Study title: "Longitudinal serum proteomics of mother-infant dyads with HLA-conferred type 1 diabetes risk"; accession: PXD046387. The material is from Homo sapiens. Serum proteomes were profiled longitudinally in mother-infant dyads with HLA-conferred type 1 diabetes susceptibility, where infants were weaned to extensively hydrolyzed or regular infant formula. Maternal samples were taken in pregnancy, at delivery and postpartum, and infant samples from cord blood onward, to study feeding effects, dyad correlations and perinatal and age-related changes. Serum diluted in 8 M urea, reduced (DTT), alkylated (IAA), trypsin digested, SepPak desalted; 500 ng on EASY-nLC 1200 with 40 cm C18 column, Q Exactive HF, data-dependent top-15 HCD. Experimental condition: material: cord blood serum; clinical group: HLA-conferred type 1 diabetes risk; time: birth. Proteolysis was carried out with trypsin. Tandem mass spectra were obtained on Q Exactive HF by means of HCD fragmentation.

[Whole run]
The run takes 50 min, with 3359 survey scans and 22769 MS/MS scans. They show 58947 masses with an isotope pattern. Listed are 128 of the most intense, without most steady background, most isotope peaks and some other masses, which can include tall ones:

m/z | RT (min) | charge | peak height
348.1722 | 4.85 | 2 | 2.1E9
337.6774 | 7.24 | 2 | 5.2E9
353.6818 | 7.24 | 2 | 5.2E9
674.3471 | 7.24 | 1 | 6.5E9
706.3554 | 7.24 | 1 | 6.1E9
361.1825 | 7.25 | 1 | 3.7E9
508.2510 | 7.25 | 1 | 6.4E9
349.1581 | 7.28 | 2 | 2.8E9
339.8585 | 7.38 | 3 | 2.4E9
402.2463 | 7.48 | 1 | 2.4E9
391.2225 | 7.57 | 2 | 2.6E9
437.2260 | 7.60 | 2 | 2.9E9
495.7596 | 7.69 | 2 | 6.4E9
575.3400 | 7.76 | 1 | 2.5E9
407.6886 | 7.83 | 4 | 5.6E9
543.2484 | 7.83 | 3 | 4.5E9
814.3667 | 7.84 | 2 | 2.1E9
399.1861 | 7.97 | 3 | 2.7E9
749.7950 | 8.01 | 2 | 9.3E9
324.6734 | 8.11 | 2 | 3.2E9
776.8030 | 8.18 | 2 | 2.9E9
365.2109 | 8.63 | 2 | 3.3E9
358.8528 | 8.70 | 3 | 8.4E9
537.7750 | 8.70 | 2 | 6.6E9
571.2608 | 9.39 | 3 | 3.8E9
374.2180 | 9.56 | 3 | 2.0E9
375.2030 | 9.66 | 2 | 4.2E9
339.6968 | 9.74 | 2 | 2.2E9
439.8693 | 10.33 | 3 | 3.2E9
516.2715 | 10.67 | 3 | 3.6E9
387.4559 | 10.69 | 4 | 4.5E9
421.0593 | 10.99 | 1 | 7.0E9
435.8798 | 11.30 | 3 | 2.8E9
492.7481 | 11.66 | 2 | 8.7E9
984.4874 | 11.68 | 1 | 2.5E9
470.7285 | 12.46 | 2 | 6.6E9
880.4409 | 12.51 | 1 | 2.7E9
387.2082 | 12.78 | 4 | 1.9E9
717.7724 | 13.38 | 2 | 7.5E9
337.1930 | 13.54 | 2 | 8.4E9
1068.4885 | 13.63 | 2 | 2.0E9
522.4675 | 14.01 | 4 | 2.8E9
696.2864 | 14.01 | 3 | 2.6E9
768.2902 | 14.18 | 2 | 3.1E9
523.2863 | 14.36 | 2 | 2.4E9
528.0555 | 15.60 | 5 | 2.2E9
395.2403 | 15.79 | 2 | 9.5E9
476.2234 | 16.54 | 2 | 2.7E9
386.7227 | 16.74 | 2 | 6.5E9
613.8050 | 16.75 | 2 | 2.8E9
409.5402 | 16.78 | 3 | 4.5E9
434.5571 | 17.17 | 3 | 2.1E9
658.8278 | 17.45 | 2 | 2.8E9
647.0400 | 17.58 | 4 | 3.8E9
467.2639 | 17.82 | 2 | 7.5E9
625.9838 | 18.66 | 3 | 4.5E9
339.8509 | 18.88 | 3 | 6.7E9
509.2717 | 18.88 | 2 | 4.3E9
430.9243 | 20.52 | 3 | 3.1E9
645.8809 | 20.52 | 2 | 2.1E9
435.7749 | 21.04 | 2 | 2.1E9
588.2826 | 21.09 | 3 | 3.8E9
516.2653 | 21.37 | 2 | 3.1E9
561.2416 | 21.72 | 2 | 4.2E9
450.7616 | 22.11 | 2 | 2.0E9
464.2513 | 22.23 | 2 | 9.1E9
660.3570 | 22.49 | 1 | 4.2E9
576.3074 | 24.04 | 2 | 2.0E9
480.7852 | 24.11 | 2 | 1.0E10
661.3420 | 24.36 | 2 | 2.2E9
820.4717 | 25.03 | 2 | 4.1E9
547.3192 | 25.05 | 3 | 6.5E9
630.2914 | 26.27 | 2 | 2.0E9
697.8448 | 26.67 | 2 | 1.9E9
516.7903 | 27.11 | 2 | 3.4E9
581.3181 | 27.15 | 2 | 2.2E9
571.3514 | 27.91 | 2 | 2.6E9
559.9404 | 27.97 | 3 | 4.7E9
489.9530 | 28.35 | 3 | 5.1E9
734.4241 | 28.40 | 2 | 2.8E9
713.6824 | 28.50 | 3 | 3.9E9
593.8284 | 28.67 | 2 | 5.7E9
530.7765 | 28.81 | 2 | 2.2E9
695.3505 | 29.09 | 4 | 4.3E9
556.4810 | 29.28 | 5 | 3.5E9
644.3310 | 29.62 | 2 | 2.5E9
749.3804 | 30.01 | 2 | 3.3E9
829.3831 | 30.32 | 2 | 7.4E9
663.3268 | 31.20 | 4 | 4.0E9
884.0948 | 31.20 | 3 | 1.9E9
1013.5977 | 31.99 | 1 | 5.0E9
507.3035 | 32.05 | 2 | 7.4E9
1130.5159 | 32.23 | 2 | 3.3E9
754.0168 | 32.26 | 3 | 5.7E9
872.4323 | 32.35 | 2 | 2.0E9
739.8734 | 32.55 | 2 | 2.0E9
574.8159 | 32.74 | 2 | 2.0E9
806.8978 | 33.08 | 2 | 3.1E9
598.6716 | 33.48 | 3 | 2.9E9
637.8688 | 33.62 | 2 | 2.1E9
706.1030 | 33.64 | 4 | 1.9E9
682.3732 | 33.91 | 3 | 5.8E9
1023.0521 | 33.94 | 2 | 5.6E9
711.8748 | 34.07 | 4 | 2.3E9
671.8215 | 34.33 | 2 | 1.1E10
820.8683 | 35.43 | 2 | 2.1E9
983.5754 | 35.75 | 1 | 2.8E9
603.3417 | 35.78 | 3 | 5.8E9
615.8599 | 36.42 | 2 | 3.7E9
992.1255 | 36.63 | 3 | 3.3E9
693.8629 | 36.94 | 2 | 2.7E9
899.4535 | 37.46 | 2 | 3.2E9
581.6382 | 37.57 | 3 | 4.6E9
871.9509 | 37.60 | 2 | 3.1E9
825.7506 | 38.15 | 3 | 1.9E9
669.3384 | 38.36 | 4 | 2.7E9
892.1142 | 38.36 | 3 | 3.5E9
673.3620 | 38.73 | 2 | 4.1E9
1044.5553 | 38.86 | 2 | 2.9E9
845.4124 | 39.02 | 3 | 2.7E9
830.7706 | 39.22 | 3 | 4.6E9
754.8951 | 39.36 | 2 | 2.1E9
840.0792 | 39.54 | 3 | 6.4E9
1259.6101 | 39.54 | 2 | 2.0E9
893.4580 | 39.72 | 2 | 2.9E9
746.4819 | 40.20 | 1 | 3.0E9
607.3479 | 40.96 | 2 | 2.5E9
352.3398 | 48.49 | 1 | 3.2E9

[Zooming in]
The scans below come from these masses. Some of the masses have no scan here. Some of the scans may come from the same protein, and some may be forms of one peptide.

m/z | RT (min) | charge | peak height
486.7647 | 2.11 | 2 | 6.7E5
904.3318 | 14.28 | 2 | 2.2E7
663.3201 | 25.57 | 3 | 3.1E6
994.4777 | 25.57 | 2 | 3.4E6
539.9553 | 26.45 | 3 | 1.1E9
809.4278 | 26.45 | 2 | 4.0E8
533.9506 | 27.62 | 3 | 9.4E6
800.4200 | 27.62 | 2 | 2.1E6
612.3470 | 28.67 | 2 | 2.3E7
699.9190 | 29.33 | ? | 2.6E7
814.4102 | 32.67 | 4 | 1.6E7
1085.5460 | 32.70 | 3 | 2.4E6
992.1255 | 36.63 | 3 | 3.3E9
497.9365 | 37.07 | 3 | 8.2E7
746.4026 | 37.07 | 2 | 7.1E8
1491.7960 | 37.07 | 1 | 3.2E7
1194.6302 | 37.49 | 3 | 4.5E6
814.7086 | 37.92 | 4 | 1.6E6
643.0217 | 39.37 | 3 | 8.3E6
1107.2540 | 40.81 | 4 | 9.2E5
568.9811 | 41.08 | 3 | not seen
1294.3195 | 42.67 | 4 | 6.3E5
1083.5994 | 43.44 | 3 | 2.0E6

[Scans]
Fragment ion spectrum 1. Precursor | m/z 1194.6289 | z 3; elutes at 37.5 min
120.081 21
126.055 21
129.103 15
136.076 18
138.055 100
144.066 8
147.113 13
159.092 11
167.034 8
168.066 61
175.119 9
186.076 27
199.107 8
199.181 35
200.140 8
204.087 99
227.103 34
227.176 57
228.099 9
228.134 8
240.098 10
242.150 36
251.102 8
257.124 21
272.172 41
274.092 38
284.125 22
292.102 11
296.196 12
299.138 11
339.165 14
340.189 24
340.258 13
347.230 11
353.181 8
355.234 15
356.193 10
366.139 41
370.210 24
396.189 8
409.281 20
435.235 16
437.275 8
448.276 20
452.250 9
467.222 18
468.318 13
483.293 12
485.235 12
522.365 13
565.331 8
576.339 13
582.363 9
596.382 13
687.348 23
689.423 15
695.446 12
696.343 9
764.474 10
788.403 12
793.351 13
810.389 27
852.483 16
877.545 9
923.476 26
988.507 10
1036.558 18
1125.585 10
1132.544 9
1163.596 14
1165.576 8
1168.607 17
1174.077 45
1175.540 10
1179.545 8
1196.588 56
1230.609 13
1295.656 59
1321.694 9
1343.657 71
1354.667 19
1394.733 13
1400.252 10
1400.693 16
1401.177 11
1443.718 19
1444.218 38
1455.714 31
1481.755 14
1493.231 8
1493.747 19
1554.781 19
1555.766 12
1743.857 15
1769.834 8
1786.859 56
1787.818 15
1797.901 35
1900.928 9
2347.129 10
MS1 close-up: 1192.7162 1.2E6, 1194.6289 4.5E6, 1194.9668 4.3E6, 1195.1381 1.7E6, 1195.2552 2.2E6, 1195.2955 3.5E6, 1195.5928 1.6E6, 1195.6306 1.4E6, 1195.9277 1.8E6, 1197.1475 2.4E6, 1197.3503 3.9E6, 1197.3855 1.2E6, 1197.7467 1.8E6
Fragment annotation:
| m/z | ion |
|---|---|
| 129.103 | y1-H2O |
| 136.076 | imm. Y |
| 147.113 | y1 |
| 199.181 | a2 |
| 227.176 | b2 |
| 284.125 | internal-PGE |
| 340.189 | internal-LPE |
| 340.258 | b3 |
| 347.230 | y3 |
| 355.234 | internal-LLQ |
| 356.193 | internal-QQV |
| 370.210 | internal-LQQ |
| 448.276 | y4 |
| 468.318 | b4 |
| 483.293 | internal-LLQQ |
| 576.339 | y5 |
| 596.382 | b5 |
| 689.423 | y6 |
| 695.446 | b6 |
| 764.474 | b7-H2O |
| 852.483 | y7 |
| 877.545 | b8-H2O |
| 1168.607 | y10 |
| 1174.077 | y21++ |
| 1230.609 | y22++ |
| 1343.657 | y24++ |
| 1354.667 | y12 |
| 1443.718 | y26++ |
| 1444.218 | y26++ iso1 |
| 1455.714 | y13 |
| 1554.781 | y14 |
| 2347.129 | y21 |
Assignment: LLLQQVSLPELPGEYSMKVTGEGC(cam)VYLQTSLK picked at isotope +1
Assignment confidence: 99%

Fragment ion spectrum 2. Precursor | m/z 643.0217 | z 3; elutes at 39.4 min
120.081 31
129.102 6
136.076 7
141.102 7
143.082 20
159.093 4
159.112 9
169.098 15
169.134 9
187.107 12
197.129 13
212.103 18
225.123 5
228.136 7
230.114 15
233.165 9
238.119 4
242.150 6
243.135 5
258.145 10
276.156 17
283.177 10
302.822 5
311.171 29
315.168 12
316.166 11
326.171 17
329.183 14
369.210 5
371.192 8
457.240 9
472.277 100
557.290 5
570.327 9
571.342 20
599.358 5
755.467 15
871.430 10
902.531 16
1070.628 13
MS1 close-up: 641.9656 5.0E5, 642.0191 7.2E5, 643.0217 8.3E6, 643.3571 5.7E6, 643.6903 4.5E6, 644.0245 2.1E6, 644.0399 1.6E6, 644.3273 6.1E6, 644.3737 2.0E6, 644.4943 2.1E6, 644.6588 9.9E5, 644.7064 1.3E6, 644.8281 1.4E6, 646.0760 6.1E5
Fragment annotation:
| m/z | ion |
|---|---|
| 120.081 | imm. F |
| 129.102 | y1-H2O |
| 141.102 | internal-PA-CO |
| 143.082 | b1 |
| 159.112 | internal-SV-CO |
| 169.098 | internal-PA |
| 169.134 | internal-VP-CO |
| 187.107 | internal-SV |
| 197.129 | internal-VP |
| 212.103 | b2-H2O |
| 225.123 | internal-LE-H2O |
| 228.136 | internal-VQ |
| 230.114 | b2 |
| 242.150 | internal-QL |
| 243.135 | internal-LE |
| 258.145 | y2-H2O |
| 276.156 | y2 |
| 311.171 | b3-H2O |
| 315.168 | internal-SVQ |
| 316.166 | internal-PAF |
| 326.171 | internal-PVE |
| 329.183 | b3 |
| 371.192 | internal-QLE |
| 457.240 | b4 |
| 472.277 | y4 |
| 570.327 | b5 |
| 571.342 | y5 |
| 599.358 | internal-PAFLAV |
| 755.467 | y7 |
| 902.531 | y8 |
| 1070.628 | y10 |
Assignment: (carb)-VSVQLEASPAFLAVPVEK
Assignment confidence: 85%

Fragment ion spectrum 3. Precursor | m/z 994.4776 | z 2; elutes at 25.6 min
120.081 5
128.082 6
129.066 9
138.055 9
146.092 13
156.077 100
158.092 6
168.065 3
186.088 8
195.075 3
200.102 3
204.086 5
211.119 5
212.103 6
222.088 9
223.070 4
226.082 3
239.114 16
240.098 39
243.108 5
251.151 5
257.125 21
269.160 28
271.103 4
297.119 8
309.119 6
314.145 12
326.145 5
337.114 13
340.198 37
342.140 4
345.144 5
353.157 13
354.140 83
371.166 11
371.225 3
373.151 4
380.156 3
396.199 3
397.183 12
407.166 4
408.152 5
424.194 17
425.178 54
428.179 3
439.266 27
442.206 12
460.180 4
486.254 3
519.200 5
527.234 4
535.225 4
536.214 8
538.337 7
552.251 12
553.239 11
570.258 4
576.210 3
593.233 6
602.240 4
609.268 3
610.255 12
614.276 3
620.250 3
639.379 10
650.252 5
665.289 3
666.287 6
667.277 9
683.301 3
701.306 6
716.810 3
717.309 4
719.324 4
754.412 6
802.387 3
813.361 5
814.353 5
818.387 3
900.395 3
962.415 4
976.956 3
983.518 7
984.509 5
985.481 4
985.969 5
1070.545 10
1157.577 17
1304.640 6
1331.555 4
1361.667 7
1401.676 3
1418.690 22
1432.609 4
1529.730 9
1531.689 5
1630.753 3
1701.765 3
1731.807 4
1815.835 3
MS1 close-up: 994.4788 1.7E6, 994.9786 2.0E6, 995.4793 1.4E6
Fragment annotation:
| m/z | ion |
|---|---|
| 120.081 | imm. F |
| 156.077 | y1 |
| 158.092 | internal-NA-CO |
| 186.088 | internal-NA |
| 200.102 | internal-AQ |
| 239.114 | b2-H2O |
| 240.098 | b2-NH3 |
| 243.108 | internal-QN |
| 251.151 | y2-H2O |
| 257.125 | b2 |
| 269.160 | y2 |
| 314.145 | internal-QNA |
| 340.198 | y3 |
| 353.157 | b3-H2O |
| 354.140 | b3-NH3 |
| 371.166 | b3 |
| 424.194 | b4-H2O |
| 425.178 | b4-NH3 |
| 439.266 | y4 |
| 442.206 | b4 |
| 538.337 | y5 |
| 552.251 | b5-H2O |
| 553.239 | b5-NH3 |
| 570.258 | b5 |
| 609.268 | b6-H2O |
| 610.255 | b6-NH3 |
| 639.379 | y6 |
| 667.277 | b7-NH3 |
| 754.412 | y7 |
| 813.361 | b8-H2O |
| 814.353 | b8-NH3 |
| 900.395 | b9-H2O |
| 983.518 | y9 |
| 985.481 | p-H2O++ |
| 985.969 | p-NH3++ |
| 1070.545 | y10 |
| 1157.577 | y11 |
| 1304.640 | y12 |
| 1331.555 | b13-H2O |
| 1361.667 | y13 |
| 1401.676 | y14-NH3 |
| 1418.690 | y14 |
| 1432.609 | b14-H2O |
| 1529.730 | y15-NH3 |
| 1531.689 | b15-H2O |
| 1630.753 | b16-H2O |
| 1701.765 | b17-H2O |
| 1815.835 | b18-NH3 |
Assignment: QQNAQGGFSSTQDTVVALH
Assignment confidence: 99%

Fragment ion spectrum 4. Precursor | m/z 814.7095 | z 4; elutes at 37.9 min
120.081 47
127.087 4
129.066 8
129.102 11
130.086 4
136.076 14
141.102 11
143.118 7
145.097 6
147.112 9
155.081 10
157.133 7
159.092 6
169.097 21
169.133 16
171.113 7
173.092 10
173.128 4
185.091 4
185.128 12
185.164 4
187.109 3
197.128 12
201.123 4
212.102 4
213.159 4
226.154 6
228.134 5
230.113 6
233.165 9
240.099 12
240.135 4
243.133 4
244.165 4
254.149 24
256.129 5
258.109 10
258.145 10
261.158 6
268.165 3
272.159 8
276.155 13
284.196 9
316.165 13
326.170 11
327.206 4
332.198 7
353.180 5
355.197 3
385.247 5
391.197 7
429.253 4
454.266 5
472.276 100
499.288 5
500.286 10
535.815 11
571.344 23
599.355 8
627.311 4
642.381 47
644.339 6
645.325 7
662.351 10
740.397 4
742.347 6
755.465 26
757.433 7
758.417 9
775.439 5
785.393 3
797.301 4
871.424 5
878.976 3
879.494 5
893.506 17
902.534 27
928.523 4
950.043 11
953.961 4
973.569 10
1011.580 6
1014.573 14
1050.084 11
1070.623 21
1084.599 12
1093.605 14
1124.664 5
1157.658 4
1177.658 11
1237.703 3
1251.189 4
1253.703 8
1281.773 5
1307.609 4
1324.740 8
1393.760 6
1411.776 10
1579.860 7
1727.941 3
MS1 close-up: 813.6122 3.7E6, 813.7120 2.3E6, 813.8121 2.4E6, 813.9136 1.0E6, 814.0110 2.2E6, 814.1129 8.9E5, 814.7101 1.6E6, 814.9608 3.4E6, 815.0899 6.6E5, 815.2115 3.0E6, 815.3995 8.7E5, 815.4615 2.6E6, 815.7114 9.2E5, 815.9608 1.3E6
Against scan 2, this peptide measures about 1328.77 Da heavier. Recurring here: that scan's y2, y4, y5, y7, y8 and y10.
Fragment annotation:
| m/z | ion |
|---|---|
| 120.081 | imm. F |
| 129.102 | y1-H2O |
| 130.086 | y1-NH3 |
| 136.076 | imm. Y |
| 141.102 | internal-PA-CO |
| 143.118 | internal-AV-CO |
| 145.097 | a2 |
| 147.112 | y1 |
| 155.081 | b2-H2O |
| 157.133 | internal-LA-CO |
| 169.097 | internal-PA |
| 169.133 | internal-VP-CO |
| 171.113 | internal-AV |
| 173.092 | b2 |
| 173.128 | internal-TV-CO |
| 185.091 | internal-SP |
| 185.128 | internal-LA |
| 185.164 | internal-VL-CO |
| 187.109 | internal-VS |
| 197.128 | internal-VP |
| 201.123 | internal-TV |
| 213.159 | internal-VL |
| 226.154 | internal-PK |
| 228.134 | internal-LN |
| 233.165 | internal-FL-CO |
| 243.133 | internal-LE |
| 244.165 | a3 |
| 254.149 | b3-H2O |
| 256.129 | internal-ASP |
| 258.145 | y2-H2O |
| 261.158 | internal-FL |
| 268.165 | internal-AVP |
| 272.159 | b3 |
| 276.155 | y2 |
| 284.196 | internal-LAV |
| 316.165 | internal-PAF |
| 326.170 | internal-PVE |
| 332.198 | internal-AFL |
| 385.247 | b4 |
| 391.197 | internal-LNY |
| 454.266 | y4-H2O |
| 472.276 | y4 |
| 499.288 | b5 |
| 500.286 | internal-PAFLA |
| 535.815 | y10++ |
| 571.344 | y5 |
| 599.355 | internal-PAFLAV |
| 642.381 | y6 |
| 644.339 | b6-H2O |
| 645.325 | b6-NH3 |
| 662.351 | b6 |
| 755.465 | y7 |
| 775.439 | b7 |
| 893.506 | b16++ |
| 902.534 | y8 |
| 950.043 | b17++ |
| 973.569 | y9 |
| 1011.580 | y19-H2O++ |
| 1014.573 | b18++ |
| 1050.084 | b19++ |
| 1070.623 | y10 |
| 1084.599 | b20-H2O++ |
| 1093.605 | b20++ |
| 1157.658 | y11 |
| 1177.658 | b22++ |
| 1251.189 | b23++ |
Assignment: ATVLNYLPKCIRVSVQLEASPAFLAVPVEK
Assignment confidence: 99%

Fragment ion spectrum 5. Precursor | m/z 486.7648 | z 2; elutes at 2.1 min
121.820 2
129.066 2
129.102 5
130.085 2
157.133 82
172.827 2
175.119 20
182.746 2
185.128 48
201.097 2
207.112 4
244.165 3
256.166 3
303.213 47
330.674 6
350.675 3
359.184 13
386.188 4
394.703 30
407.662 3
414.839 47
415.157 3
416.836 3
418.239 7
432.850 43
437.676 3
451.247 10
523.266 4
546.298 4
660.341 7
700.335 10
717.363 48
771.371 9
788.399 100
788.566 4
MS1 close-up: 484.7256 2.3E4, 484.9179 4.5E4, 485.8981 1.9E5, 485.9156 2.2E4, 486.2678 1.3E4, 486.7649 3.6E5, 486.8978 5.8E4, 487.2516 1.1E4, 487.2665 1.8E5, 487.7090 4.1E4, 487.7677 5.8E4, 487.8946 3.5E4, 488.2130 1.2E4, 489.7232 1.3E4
Fragment annotation:
| m/z | ion |
|---|---|
| 129.066 | internal-AG |
| 157.133 | a2 |
| 175.119 | y1 |
| 185.128 | b2 |
| 256.166 | b3 |
| 303.213 | y2 |
| 330.674 | y5++ |
| 350.675 | y6-NH3++ |
| 359.184 | y6++ |
| 386.188 | y7-NH3++ |
| 394.703 | y7++ |
| 415.157 | internal-GNQD |
| 418.239 | y3 |
| 451.247 | y8++ |
| 546.298 | y4 |
| 660.341 | y5 |
| 700.335 | y6-NH3 |
| 717.363 | y6 |
| 771.371 | y7-NH3 |
| 788.399 | y7 |
Assignment: ALAGNQDKR
Assignment confidence: 99%

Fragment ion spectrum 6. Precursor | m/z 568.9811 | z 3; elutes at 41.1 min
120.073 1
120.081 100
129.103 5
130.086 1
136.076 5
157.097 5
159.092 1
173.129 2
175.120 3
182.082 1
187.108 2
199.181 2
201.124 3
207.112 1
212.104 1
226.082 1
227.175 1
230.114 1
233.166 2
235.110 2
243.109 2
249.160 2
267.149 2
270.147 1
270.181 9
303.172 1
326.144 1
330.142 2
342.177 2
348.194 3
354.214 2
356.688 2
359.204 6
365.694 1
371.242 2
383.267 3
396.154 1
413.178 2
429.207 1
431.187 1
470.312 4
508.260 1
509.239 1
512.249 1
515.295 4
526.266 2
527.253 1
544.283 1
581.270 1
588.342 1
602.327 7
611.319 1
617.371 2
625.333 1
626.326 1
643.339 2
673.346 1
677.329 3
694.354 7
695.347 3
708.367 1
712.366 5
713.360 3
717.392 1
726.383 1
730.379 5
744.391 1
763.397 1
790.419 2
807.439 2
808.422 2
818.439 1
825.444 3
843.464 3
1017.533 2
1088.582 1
Fragment annotation:
| m/z | ion |
|---|---|
| 129.103 | a1 |
| 136.076 | imm. Y |
| 157.097 | b1 |
| 175.120 | y1 |
| 212.104 | internal-AAS-H2O |
| 230.114 | internal-AAS |
| 270.181 | b2 |
| 342.177 | y3-NH3 |
| 348.194 | internal-IYA |
| 356.688 | y7-H2O++ |
| 359.204 | y3 |
| 365.694 | y7++ |
| 383.267 | b3 |
| 515.295 | y5 |
| 602.327 | y6 |
| 617.371 | b5 |
| 712.366 | y7-H2O |
| 713.360 | y7-NH3 |
| 730.379 | y7 |
| 825.444 | y8-H2O |
| 843.464 | y8 |
| 1017.533 | y10 |
| 1088.582 | y11 |
Assignment: (carb)-LLIYAASSLQSGVPSR
Assignment confidence: 90%

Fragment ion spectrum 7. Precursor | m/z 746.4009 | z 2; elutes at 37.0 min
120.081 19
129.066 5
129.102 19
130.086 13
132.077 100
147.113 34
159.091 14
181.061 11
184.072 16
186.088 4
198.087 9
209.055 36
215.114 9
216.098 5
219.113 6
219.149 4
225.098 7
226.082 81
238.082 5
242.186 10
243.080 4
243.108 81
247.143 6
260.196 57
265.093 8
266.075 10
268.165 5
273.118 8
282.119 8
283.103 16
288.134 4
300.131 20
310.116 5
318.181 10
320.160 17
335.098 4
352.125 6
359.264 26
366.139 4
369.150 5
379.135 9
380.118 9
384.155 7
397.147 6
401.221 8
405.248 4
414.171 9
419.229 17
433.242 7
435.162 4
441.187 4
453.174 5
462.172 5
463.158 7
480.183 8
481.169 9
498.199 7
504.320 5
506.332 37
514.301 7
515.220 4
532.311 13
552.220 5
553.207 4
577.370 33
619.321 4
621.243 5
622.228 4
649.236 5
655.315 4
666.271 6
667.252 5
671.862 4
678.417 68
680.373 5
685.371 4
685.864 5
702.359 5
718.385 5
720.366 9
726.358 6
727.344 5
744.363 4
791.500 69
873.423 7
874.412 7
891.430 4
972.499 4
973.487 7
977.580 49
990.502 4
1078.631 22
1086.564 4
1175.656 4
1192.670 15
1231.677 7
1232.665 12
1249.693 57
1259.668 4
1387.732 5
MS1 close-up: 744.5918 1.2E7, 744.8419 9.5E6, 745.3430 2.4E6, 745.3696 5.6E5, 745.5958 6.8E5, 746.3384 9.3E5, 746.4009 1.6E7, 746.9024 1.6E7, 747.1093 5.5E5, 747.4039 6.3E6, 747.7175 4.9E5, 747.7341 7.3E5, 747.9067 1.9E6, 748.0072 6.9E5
Fragment annotation:
| m/z | ion |
|---|---|
| 120.081 | imm. F |
| 129.102 | y1-H2O |
| 130.086 | y1-NH3 |
| 147.113 | y1 |
| 159.091 | imm. W |
| 186.088 | internal-QG |
| 198.087 | internal-NT-H2O |
| 215.114 | a2 |
| 216.098 | internal-NT |
| 219.113 | internal-AF |
| 219.149 | internal-FV-CO |
| 225.098 | b2-H2O |
| 226.082 | b2-NH3 |
| 242.186 | y2-H2O |
| 243.108 | b2 |
| 247.143 | internal-FV |
| 260.196 | y2 |
| 273.118 | internal-GNT |
| 282.119 | b3-H2O |
| 283.103 | b3-NH3 |
| 288.134 | internal-TW |
| 300.131 | b3 |
| 318.181 | internal-AFV |
| 320.160 | internal-TAF |
| 359.264 | y3 |
| 397.147 | b4-NH3 |
| 401.221 | internal-TWL |
| 414.171 | b4 |
| 419.229 | internal-TAFV |
| 433.242 | internal-LTAF |
| 498.199 | b5-NH3 |
| 506.332 | y4 |
| 515.220 | b5 |
| 577.370 | y5 |
| 678.417 | y6 |
| 680.373 | y12-H2O++ |
| 791.500 | y7 |
| 977.580 | y8 |
| 1078.631 | y9 |
| 1192.670 | y10 |
| 1231.677 | y11-H2O |
| 1232.665 | y11-NH3 |
| 1249.693 | y11 |
Assignment: NQGNTWLTAFVLK
Assignment confidence: 99%

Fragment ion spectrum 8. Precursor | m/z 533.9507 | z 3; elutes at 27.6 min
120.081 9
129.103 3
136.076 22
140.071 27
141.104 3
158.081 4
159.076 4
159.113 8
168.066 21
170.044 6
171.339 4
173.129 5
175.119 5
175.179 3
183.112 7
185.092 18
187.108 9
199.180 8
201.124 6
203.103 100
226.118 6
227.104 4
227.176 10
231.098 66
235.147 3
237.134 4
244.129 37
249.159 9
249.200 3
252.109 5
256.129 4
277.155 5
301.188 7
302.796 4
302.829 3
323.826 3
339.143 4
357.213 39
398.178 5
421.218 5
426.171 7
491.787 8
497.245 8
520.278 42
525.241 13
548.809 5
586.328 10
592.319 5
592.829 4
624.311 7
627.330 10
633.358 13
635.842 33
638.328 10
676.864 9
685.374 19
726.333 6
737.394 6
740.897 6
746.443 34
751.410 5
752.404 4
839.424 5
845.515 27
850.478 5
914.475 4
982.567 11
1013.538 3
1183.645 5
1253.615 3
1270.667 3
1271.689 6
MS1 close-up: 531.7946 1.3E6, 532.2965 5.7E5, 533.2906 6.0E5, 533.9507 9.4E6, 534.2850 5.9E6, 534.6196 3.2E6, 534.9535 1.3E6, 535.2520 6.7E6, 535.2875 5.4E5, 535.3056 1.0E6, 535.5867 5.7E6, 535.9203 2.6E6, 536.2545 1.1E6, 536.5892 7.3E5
Fragment annotation:
| m/z | ion |
|---|---|
| 129.103 | y1-H2O |
| 136.076 | imm. Y |
| 159.113 | internal-VS-CO |
| 187.108 | internal-VS |
| 199.180 | internal-LI-CO |
| 203.103 | a2 |
| 226.118 | y2-H2O |
| 227.104 | y2-NH3 |
| 227.176 | internal-LI |
| 231.098 | b2 |
| 237.134 | internal-HV |
| 244.129 | y2 |
| 249.159 | internal-IY-CO |
| 252.109 | internal-NH |
| 277.155 | internal-IY |
| 339.143 | internal-SNH |
| 357.213 | y3 |
| 426.171 | internal-SSNH |
| 491.787 | y8++ |
| 520.278 | y4 |
| 548.809 | y9++ |
| 592.319 | y10++ |
| 627.330 | y11-NH3++ |
| 633.358 | y5 |
| 635.842 | y11++ |
| 676.864 | y12-NH3++ |
| 685.374 | y12++ |
| 740.897 | y13-H2O++ |
| 746.443 | y6 |
| 845.515 | y7 |
| 982.567 | y8 |
| 1183.645 | y10 |
| 1270.667 | y11 |
Assignment: TEVSSNHVLIYLD(-h2o)K
Assignment confidence: 90%

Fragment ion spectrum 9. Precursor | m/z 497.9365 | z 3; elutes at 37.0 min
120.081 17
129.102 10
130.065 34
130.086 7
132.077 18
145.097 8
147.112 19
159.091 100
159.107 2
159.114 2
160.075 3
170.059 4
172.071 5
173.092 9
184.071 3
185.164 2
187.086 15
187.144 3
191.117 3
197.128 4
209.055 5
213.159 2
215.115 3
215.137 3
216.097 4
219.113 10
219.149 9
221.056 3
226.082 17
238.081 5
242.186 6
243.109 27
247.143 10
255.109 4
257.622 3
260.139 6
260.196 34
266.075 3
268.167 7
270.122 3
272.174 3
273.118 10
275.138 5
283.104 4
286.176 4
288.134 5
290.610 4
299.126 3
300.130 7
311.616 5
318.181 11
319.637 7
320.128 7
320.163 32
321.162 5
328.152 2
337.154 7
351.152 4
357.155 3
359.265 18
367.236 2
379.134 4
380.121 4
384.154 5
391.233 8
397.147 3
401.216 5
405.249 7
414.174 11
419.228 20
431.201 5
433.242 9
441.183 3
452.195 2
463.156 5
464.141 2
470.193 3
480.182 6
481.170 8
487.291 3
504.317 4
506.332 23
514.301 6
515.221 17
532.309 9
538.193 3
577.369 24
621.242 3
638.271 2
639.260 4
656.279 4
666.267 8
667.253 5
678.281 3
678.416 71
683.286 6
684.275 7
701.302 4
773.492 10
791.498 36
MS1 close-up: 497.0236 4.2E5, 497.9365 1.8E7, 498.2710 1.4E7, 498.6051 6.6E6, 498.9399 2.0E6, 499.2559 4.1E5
The same neutral mass as scan 7, at another charge and at about the same time. Shared peaks include scan 7's b5, y1, y2, y3, y4, y5, y6 and y7.
Fragment annotation:
| m/z | ion |
|---|---|
| 120.081 | imm. F |
| 129.102 | y1-H2O |
| 130.086 | y1-NH3 |
| 145.097 | internal-TA-CO |
| 147.112 | y1 |
| 159.091 | imm. W |
| 172.071 | internal-GN |
| 173.092 | internal-TA |
| 185.164 | internal-VL-CO |
| 187.144 | internal-LT-CO |
| 191.117 | internal-AF-CO |
| 197.128 | internal-LT-H2O |
| 213.159 | internal-VL |
| 215.115 | a2 |
| 215.137 | internal-LT |
| 216.097 | internal-NT |
| 219.113 | internal-AF |
| 219.149 | internal-FV-CO |
| 226.082 | b2-NH3 |
| 242.186 | y2-H2O |
| 243.109 | b2 |
| 247.143 | internal-FV |
| 255.109 | internal-GNT-H2O |
| 260.139 | internal-TW-CO |
| 260.196 | y2 |
| 268.167 | internal-LTA-H2O |
| 270.122 | internal-TW-H2O |
| 273.118 | internal-GNT |
| 283.104 | b3-NH3 |
| 286.176 | internal-LTA |
| 288.134 | internal-TW |
| 300.130 | b3 |
| 318.181 | internal-AFV |
| 359.265 | y3 |
| 397.147 | b4-NH3 |
| 401.216 | internal-TWL |
| 414.174 | b4 |
| 419.228 | internal-TAFV |
| 433.242 | internal-LTAF |
| 506.332 | y4 |
| 515.221 | b5 |
| 577.369 | y5 |
| 678.416 | y6 |
| 683.286 | b6-H2O |
| 684.275 | b6-NH3 |
| 701.302 | b6 |
| 773.492 | y7-H2O |
| 791.498 | y7 |
Assignment: NQGNTWLTAFVLK
Assignment confidence: 99%

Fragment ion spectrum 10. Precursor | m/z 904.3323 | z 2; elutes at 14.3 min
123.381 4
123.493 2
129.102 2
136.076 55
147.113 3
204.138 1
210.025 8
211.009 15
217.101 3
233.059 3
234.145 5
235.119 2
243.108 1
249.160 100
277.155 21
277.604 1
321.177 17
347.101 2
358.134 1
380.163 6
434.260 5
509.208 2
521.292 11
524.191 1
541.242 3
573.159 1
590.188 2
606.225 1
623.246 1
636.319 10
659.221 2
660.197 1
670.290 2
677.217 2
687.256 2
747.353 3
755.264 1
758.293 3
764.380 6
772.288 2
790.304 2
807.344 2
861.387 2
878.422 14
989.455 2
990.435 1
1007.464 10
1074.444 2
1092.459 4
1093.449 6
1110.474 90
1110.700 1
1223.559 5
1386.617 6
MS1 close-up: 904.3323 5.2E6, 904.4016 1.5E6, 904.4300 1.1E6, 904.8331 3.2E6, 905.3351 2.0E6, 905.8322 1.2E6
Fragment annotation: no ion series assigned
Assignment: none found

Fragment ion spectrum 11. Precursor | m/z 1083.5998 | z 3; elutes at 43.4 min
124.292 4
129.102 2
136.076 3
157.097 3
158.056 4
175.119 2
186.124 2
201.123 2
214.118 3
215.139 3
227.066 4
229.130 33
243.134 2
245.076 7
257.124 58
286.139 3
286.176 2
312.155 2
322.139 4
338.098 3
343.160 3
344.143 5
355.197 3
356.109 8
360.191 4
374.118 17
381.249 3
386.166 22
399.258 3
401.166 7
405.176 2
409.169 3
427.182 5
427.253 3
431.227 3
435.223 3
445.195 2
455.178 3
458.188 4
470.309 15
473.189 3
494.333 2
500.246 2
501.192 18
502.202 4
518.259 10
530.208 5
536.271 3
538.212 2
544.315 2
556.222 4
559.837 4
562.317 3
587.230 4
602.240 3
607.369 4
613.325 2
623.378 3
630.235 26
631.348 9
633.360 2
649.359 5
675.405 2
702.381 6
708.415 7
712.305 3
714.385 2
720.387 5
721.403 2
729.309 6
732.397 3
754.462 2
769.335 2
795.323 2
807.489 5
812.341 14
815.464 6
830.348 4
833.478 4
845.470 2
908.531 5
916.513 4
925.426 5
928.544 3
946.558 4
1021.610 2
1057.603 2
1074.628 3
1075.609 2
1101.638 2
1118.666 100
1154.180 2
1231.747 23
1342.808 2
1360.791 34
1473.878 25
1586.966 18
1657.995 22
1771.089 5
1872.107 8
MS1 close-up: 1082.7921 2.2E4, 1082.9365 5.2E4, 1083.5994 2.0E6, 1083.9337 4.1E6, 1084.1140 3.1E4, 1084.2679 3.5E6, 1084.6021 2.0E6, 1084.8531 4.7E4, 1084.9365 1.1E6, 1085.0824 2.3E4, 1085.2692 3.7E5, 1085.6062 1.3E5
Fragment annotation:
| m/z | ion |
|---|---|
| 129.102 | internal-GV-CO |
| 136.076 | imm. Y |
| 157.097 | internal-GV |
| 158.056 | b2 |
| 175.119 | y1 |
| 201.123 | internal-VT |
| 215.139 | internal-TL |
| 227.066 | internal-ED-H2O |
| 229.130 | a3 |
| 243.134 | internal-LE |
| 245.076 | internal-ED |
| 257.124 | b3 |
| 286.139 | internal-GVE |
| 286.176 | internal-TIA |
| 322.139 | internal-SAY |
| 344.143 | internal-VED |
| 356.109 | internal-EDE-H2O |
| 374.118 | internal-EDE |
| 386.166 | b4 |
| 399.258 | internal-ITIA |
| 401.166 | internal-GVED |
| 427.253 | internal-ALLE |
| 435.223 | internal-LSAY |
| 445.195 | internal-DEVT |
| 470.309 | y4 |
| 473.189 | internal-VEDE |
| 501.192 | b5 |
| 559.837 | y10++ |
| 602.240 | a6 |
| 607.369 | y5 |
| 630.235 | b6 |
| 708.415 | y6 |
| 729.309 | b7 |
| 807.489 | y7 |
| 812.341 | b8-H2O |
| 830.348 | b8 |
| 908.531 | y8 |
| 925.426 | b9-H2O |
| 1021.610 | y9 |
| 1101.638 | y10-NH3 |
| 1118.666 | y10 |
| 1231.747 | y11 |
| 1360.791 | y12 |
| 1473.878 | y13 |
| 1586.966 | y14 |
| 1657.995 | y15 |
| 1771.089 | y16 |
Assignment: (carb)-GGVEDEVTLSAYITIALLEIPLTVTHPVVR
Assignment confidence: 90%

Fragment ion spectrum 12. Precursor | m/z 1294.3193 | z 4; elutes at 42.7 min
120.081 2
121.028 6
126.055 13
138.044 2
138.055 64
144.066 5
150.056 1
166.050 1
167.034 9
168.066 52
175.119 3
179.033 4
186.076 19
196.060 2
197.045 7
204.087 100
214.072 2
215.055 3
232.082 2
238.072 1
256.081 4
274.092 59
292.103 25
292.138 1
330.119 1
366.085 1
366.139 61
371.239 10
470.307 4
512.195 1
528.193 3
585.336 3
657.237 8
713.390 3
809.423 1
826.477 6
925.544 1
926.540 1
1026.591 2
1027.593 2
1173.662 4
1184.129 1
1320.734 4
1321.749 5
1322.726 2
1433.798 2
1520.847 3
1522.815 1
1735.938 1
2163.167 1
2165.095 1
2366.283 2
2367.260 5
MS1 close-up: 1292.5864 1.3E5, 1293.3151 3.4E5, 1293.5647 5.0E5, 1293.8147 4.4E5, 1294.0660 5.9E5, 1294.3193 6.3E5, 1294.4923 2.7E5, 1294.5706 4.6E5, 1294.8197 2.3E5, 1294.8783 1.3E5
Fragment annotation: no ion series assigned
Assignment: unassigned

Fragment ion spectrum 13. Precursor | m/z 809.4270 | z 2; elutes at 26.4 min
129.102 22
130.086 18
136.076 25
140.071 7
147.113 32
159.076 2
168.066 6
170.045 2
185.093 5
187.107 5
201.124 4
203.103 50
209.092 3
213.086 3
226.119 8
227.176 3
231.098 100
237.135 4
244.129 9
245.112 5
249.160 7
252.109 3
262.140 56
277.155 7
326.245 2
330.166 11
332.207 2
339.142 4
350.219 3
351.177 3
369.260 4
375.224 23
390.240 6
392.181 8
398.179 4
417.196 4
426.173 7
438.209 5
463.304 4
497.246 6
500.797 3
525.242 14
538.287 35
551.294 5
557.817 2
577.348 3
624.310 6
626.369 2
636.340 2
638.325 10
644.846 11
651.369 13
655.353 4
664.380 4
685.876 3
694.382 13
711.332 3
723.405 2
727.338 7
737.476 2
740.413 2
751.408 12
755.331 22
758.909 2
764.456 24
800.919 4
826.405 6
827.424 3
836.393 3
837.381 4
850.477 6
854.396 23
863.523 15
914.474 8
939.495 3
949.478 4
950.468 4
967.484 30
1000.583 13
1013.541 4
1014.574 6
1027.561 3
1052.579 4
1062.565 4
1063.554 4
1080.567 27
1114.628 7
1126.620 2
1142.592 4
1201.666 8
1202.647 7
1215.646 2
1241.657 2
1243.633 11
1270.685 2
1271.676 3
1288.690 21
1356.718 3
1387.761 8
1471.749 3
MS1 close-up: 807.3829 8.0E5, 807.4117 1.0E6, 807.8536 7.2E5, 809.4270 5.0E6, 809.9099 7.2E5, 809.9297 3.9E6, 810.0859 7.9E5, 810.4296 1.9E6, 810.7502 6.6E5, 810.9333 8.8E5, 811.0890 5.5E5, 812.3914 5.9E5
Against scan 8, this peptide measures about 18.01 Da heavier. Recurring here: that scan's b2. Moved by the same mass: that scan's y2 to 262.140, y3 to 375.224, y4 to 538.287, y5 to 651.369, y6 to 764.456.
Fragment annotation:
| m/z | ion |
|---|---|
| 129.102 | y1-H2O |
| 130.086 | y1-NH3 |
| 136.076 | imm. Y |
| 147.113 | y1 |
| 187.107 | internal-VS |
| 203.103 | a2 |
| 213.086 | b2-H2O |
| 227.176 | internal-LI |
| 231.098 | b2 |
| 237.135 | internal-HV |
| 244.129 | y2-H2O |
| 245.112 | y2-NH3 |
| 249.160 | internal-IY-CO |
| 252.109 | internal-NH |
| 262.140 | y2 |
| 277.155 | internal-IY |
| 326.245 | internal-VLI |
| 330.166 | b3 |
| 339.142 | internal-SNH |
| 350.219 | internal-HVL |
| 351.177 | internal-NHV |
| 375.224 | y3 |
| 390.240 | internal-LIY |
| 392.181 | internal-YLD |
| 417.196 | b4 |
| 426.173 | internal-SSNH |
| 438.209 | internal-SNHV |
| 463.304 | internal-HVLI |
| 500.797 | y8++ |
| 538.287 | y4 |
| 557.817 | y9++ |
| 636.340 | y11-NH3++ |
| 644.846 | y11++ |
| 651.369 | y5 |
| 685.876 | y12-NH3++ |
| 694.382 | y12++ |
| 727.338 | a7 |
| 755.331 | b7 |
| 758.909 | y13++ |
| 764.456 | y6 |
| 800.919 | p-NH3++ |
| 826.405 | a8 |
| 836.393 | b8-H2O |
| 837.381 | b8-NH3 |
| 854.396 | b8 |
| 863.523 | y7 |
| 939.495 | a9 |
| 949.478 | b9-H2O |
| 967.484 | b9 |
| 1000.583 | y8 |
| 1052.579 | a10 |
| 1062.565 | b10-H2O |
| 1080.567 | b10 |
| 1114.628 | y9 |
| 1201.666 | y10 |
| 1243.633 | b11 |
| 1270.685 | y11-H2O |
| 1288.690 | y11 |
| 1356.718 | b12 |
| 1387.761 | y12 |
| 1471.749 | b13 |
Assignment: TEVSSNHVLIYLDK
Assignment confidence: 99%

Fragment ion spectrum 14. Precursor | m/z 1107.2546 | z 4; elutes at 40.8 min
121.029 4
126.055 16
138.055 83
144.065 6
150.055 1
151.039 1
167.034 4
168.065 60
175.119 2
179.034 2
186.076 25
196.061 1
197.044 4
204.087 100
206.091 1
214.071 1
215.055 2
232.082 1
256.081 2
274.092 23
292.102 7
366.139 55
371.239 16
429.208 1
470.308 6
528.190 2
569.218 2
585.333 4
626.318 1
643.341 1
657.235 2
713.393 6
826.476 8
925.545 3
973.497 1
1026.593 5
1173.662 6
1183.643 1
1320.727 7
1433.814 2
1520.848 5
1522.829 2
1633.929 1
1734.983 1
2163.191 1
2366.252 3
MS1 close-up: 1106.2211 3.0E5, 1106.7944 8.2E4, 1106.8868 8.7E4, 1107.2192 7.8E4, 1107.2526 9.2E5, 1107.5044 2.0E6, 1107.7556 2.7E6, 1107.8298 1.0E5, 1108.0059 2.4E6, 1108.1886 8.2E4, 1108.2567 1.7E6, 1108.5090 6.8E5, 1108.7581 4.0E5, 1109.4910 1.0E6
Fragment annotation:
| m/z | ion |
|---|---|
| 138.055 | HexNAc fragment oxonium |
| 144.065 | HexNAc fragment oxonium |
| 168.065 | HexNAc-2H2O oxonium |
| 175.119 | y1 |
| 186.076 | HexNAc-H2O oxonium |
| 204.087 | HexNAc oxonium |
| 274.092 | NeuAc-H2O oxonium |
| 292.102 | NeuAc oxonium |
| 366.139 | HexHexNAc oxonium |
| 371.239 | y3 |
| 429.208 | b4 |
| 470.308 | y4 |
| 528.190 | Hex2HexNAc oxonium |
| 585.333 | y5 |
| 626.318 | b6-NH3 |
| 643.341 | b6 |
| 657.235 | HexHexNAcNeuAc oxonium |
| 713.393 | y6 |
| 826.476 | y7 |
| 925.545 | y8 |
| 973.497 | b9-NH3 |
| 1026.593 | y9 |
| 1173.662 | y10 |
| 1320.727 | y11 |
| 1433.814 | y12 |
| 1520.848 | y13 |
| 1633.929 | y14 |
| 1734.983 | y15 |
| 2163.191 | Y0 |
| 2366.252 | Y1 |
Assignment: VSNQTLSLFFTVLQDVPVR carrying about 2263 Da of N-glycan of unsettled composition
Assignment confidence: 90%

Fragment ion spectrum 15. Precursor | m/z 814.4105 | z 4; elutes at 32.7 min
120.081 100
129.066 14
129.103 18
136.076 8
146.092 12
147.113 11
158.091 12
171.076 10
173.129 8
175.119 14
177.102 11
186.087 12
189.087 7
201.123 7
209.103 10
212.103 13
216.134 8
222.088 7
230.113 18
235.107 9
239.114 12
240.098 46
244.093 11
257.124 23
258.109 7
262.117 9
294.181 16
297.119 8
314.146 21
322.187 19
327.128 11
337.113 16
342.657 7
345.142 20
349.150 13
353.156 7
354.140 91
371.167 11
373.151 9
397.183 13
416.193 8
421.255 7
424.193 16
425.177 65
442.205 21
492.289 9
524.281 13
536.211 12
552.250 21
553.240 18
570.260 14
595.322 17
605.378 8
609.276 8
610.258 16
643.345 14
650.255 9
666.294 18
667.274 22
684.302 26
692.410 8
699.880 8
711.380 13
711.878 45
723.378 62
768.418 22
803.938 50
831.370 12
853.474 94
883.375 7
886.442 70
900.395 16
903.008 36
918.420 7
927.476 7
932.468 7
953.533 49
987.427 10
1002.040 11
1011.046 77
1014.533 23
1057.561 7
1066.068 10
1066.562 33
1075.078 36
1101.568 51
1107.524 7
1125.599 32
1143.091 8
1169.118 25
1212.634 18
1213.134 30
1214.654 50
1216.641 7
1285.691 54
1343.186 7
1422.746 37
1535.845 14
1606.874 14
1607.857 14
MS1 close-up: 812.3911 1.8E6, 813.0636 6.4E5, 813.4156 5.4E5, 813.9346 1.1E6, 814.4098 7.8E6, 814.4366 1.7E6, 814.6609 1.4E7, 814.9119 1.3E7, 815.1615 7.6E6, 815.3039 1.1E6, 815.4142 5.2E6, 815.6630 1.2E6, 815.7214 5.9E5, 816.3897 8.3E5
Compared with scan 3, this peptide measures about 1266.67 Da heavier. Shared peaks include that scan's b2, b3, b4 and b5. Shifted by that mass: that scan's y1 to 1422.746 (y13 here), y2 to 1535.845 (y14 here), y3 to 1606.874 (y15 here).
Fragment annotation:
| m/z | ion |
|---|---|
| 120.081 | imm. F |
| 129.066 | internal-GA |
| 136.076 | imm. Y |
| 158.091 | y1-NH3 |
| 171.076 | internal-ST-H2O |
| 173.129 | internal-TV-CO |
| 175.119 | y1 |
| 186.087 | internal-NA |
| 189.087 | internal-ST |
| 201.123 | internal-TV |
| 209.103 | internal-HA |
| 212.103 | internal-TQ-H2O |
| 216.134 | internal-SK |
| 230.113 | internal-TQ |
| 235.107 | internal-FS |
| 239.114 | b2-H2O |
| 240.098 | b2-NH3 |
| 244.093 | internal-QD |
| 257.124 | b2 |
| 262.117 | internal-GGF |
| 314.146 | internal-QNA |
| 322.187 | internal-ALH |
| 327.128 | internal-TQD-H2O |
| 345.142 | internal-TQD |
| 349.150 | internal-GGFS |
| 353.156 | b3-H2O |
| 354.140 | b3-NH3 |
| 371.167 | b3 |
| 421.255 | internal-VALH |
| 424.193 | b4-H2O |
| 425.177 | b4-NH3 |
| 442.205 | b4 |
| 524.281 | y4 |
| 552.250 | b5-H2O |
| 553.240 | b5-NH3 |
| 570.260 | b5 |
| 595.322 | y5 |
| 609.276 | b6-H2O |
| 610.258 | b6-NH3 |
| 643.345 | y12++ |
| 666.294 | b7-H2O |
| 667.274 | b7-NH3 |
| 684.302 | b7 |
| 711.878 | y13++ |
| 723.378 | y7 |
| 768.418 | y14++ |
| 803.938 | y15++ |
| 831.370 | b8 |
| 853.474 | y16++ |
| 886.442 | y8 |
| 900.395 | b9-H2O |
| 903.008 | y17++ |
| 953.533 | y18++ |
| 987.427 | b10-H2O |
| 1002.040 | y19-H2O++ |
| 1011.046 | y19++ |
| 1014.533 | y9 |
| 1066.068 | y20-H2O++ |
| 1066.562 | y20-NH3++ |
| 1075.078 | y20++ |
| 1101.568 | y10 |
| 1125.599 | y21++ |
| 1169.118 | y22++ |
| 1212.634 | y23++ |
| 1213.134 | y23++ iso1 |
| 1214.654 | y11 |
| 1285.691 | y12 |
| 1343.186 | y26++ |
| 1422.746 | y13 |
| 1535.845 | y14 |
| 1606.874 | y15 |
Assignment: QQNAQGGFSSTQDTVVALHALSKYGAATFTR
Assignment confidence: 99%

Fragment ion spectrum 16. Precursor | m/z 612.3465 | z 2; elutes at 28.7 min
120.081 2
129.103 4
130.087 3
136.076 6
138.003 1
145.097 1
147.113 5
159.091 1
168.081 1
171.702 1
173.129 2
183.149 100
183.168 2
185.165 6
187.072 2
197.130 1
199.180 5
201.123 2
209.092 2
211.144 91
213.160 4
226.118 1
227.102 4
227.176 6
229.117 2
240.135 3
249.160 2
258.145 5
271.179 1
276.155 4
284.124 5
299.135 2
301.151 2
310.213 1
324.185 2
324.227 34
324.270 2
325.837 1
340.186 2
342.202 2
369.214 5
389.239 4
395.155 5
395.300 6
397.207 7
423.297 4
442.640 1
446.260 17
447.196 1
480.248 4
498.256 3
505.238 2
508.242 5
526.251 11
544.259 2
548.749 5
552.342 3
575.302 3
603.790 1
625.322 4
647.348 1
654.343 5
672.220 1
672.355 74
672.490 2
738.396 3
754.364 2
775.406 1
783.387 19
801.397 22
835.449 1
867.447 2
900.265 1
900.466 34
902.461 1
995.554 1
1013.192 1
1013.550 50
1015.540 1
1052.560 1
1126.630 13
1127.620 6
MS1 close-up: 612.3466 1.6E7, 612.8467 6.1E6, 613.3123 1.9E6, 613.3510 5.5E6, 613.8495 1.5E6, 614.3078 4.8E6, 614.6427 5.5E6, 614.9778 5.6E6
Fragment annotation:
| m/z | ion |
|---|---|
| 129.103 | y1-H2O |
| 130.087 | y1-NH3 |
| 147.113 | y1 |
| 183.149 | a2 |
| 185.165 | internal-LV-CO |
| 187.072 | internal-EG |
| 199.180 | internal-LL-CO |
| 201.123 | internal-VE-CO |
| 209.092 | internal-EP-H2O |
| 211.144 | b2 |
| 213.160 | internal-LV |
| 227.102 | internal-EP |
| 227.176 | internal-LL |
| 229.117 | internal-VE |
| 258.145 | y2-H2O |
| 276.155 | y2 |
| 284.124 | internal-PEG |
| 324.227 | b3 |
| 342.202 | internal-LVE |
| 389.239 | y3 |
| 395.300 | a4 |
| 397.207 | internal-PEGL |
| 423.297 | b4 |
| 446.260 | y4 |
| 526.251 | internal-PEGLE |
| 552.342 | b5 |
| 575.302 | y5 |
| 654.343 | y6-H2O |
| 672.355 | y6 |
| 783.387 | y7-H2O |
| 801.397 | y7 |
| 835.449 | b8 |
| 900.466 | y8 |
| 1013.550 | y9 |
| 1126.630 | y10 |
Assignment: PLLVEPEGLEK
Assignment confidence: 99%

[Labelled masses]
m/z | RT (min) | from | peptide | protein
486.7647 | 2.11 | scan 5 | ALAGNQDKR | A2M
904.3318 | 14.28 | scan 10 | unassigned | -
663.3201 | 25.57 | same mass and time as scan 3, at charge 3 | QQNAQGGFSSTQDTVVALH | A2M (or a close relative)
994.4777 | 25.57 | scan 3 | QQNAQGGFSSTQDTVVALH | A2M (or a close relative)
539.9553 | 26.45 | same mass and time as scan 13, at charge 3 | TEVSSNHVLIYLDK | A2M
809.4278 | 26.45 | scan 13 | TEVSSNHVLIYLDK | A2M
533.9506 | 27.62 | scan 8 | TEVSSNHVLIYLD(-h2o)K | A2M
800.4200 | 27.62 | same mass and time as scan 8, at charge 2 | TEVSSNHVLIYLD(-h2o)K | A2M
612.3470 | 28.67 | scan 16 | PLLVEPEGLEK | A2M
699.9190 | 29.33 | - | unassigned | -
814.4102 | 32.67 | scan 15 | QQNAQGGFSSTQDTVVALHALSKYGAATFTR | A2M
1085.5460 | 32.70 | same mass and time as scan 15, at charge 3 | QQNAQGGFSSTQDTVVALHALSKYGAATFTR | A2M
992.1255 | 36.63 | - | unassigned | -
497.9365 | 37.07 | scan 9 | NQGNTWLTAFVLK | A2M (or a close relative)
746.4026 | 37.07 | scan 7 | NQGNTWLTAFVLK | A2M (or a close relative)
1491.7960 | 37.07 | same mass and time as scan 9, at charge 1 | NQGNTWLTAFVLK | A2M (or a close relative)
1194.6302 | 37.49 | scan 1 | LLLQQVSLPELPGEYSMKVTGEGC(cam)VYLQTSLK picked at isotope +1 | A2M
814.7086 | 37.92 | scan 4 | ATVLNYLPKCIRVSVQLEASPAFLAVPVEK | A2M
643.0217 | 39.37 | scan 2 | (carb)-VSVQLEASPAFLAVPVEK | A2M
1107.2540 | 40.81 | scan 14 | VSNQTLSLFFTVLQDVPVR carrying about 2263 Da of N-glycan of unsettled composition | A2M
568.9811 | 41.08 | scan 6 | (carb)-LLIYAASSLQSGVPSR | IGKV1-39 (or a close relative)
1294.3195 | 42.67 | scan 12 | unassigned | -
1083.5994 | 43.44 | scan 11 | (carb)-GGVEDEVTLSAYITIALLEIPLTVTHPVVR | A2M

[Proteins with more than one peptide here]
- Scans 1, 2, 3, 4, 5, 7, 8, 9, 11, 13, 14, 15 and 16: 11 peptides of Alpha-2-macroglobulin (A2M, P01023). These scans cover residues 812-841, 902-912, 1035-1047, 1093-1122, 1155-1163, 1241-1271, 1298-1329 and 1408-1440 of its 1474 residues. 2 of the peptides could also come from a close relative.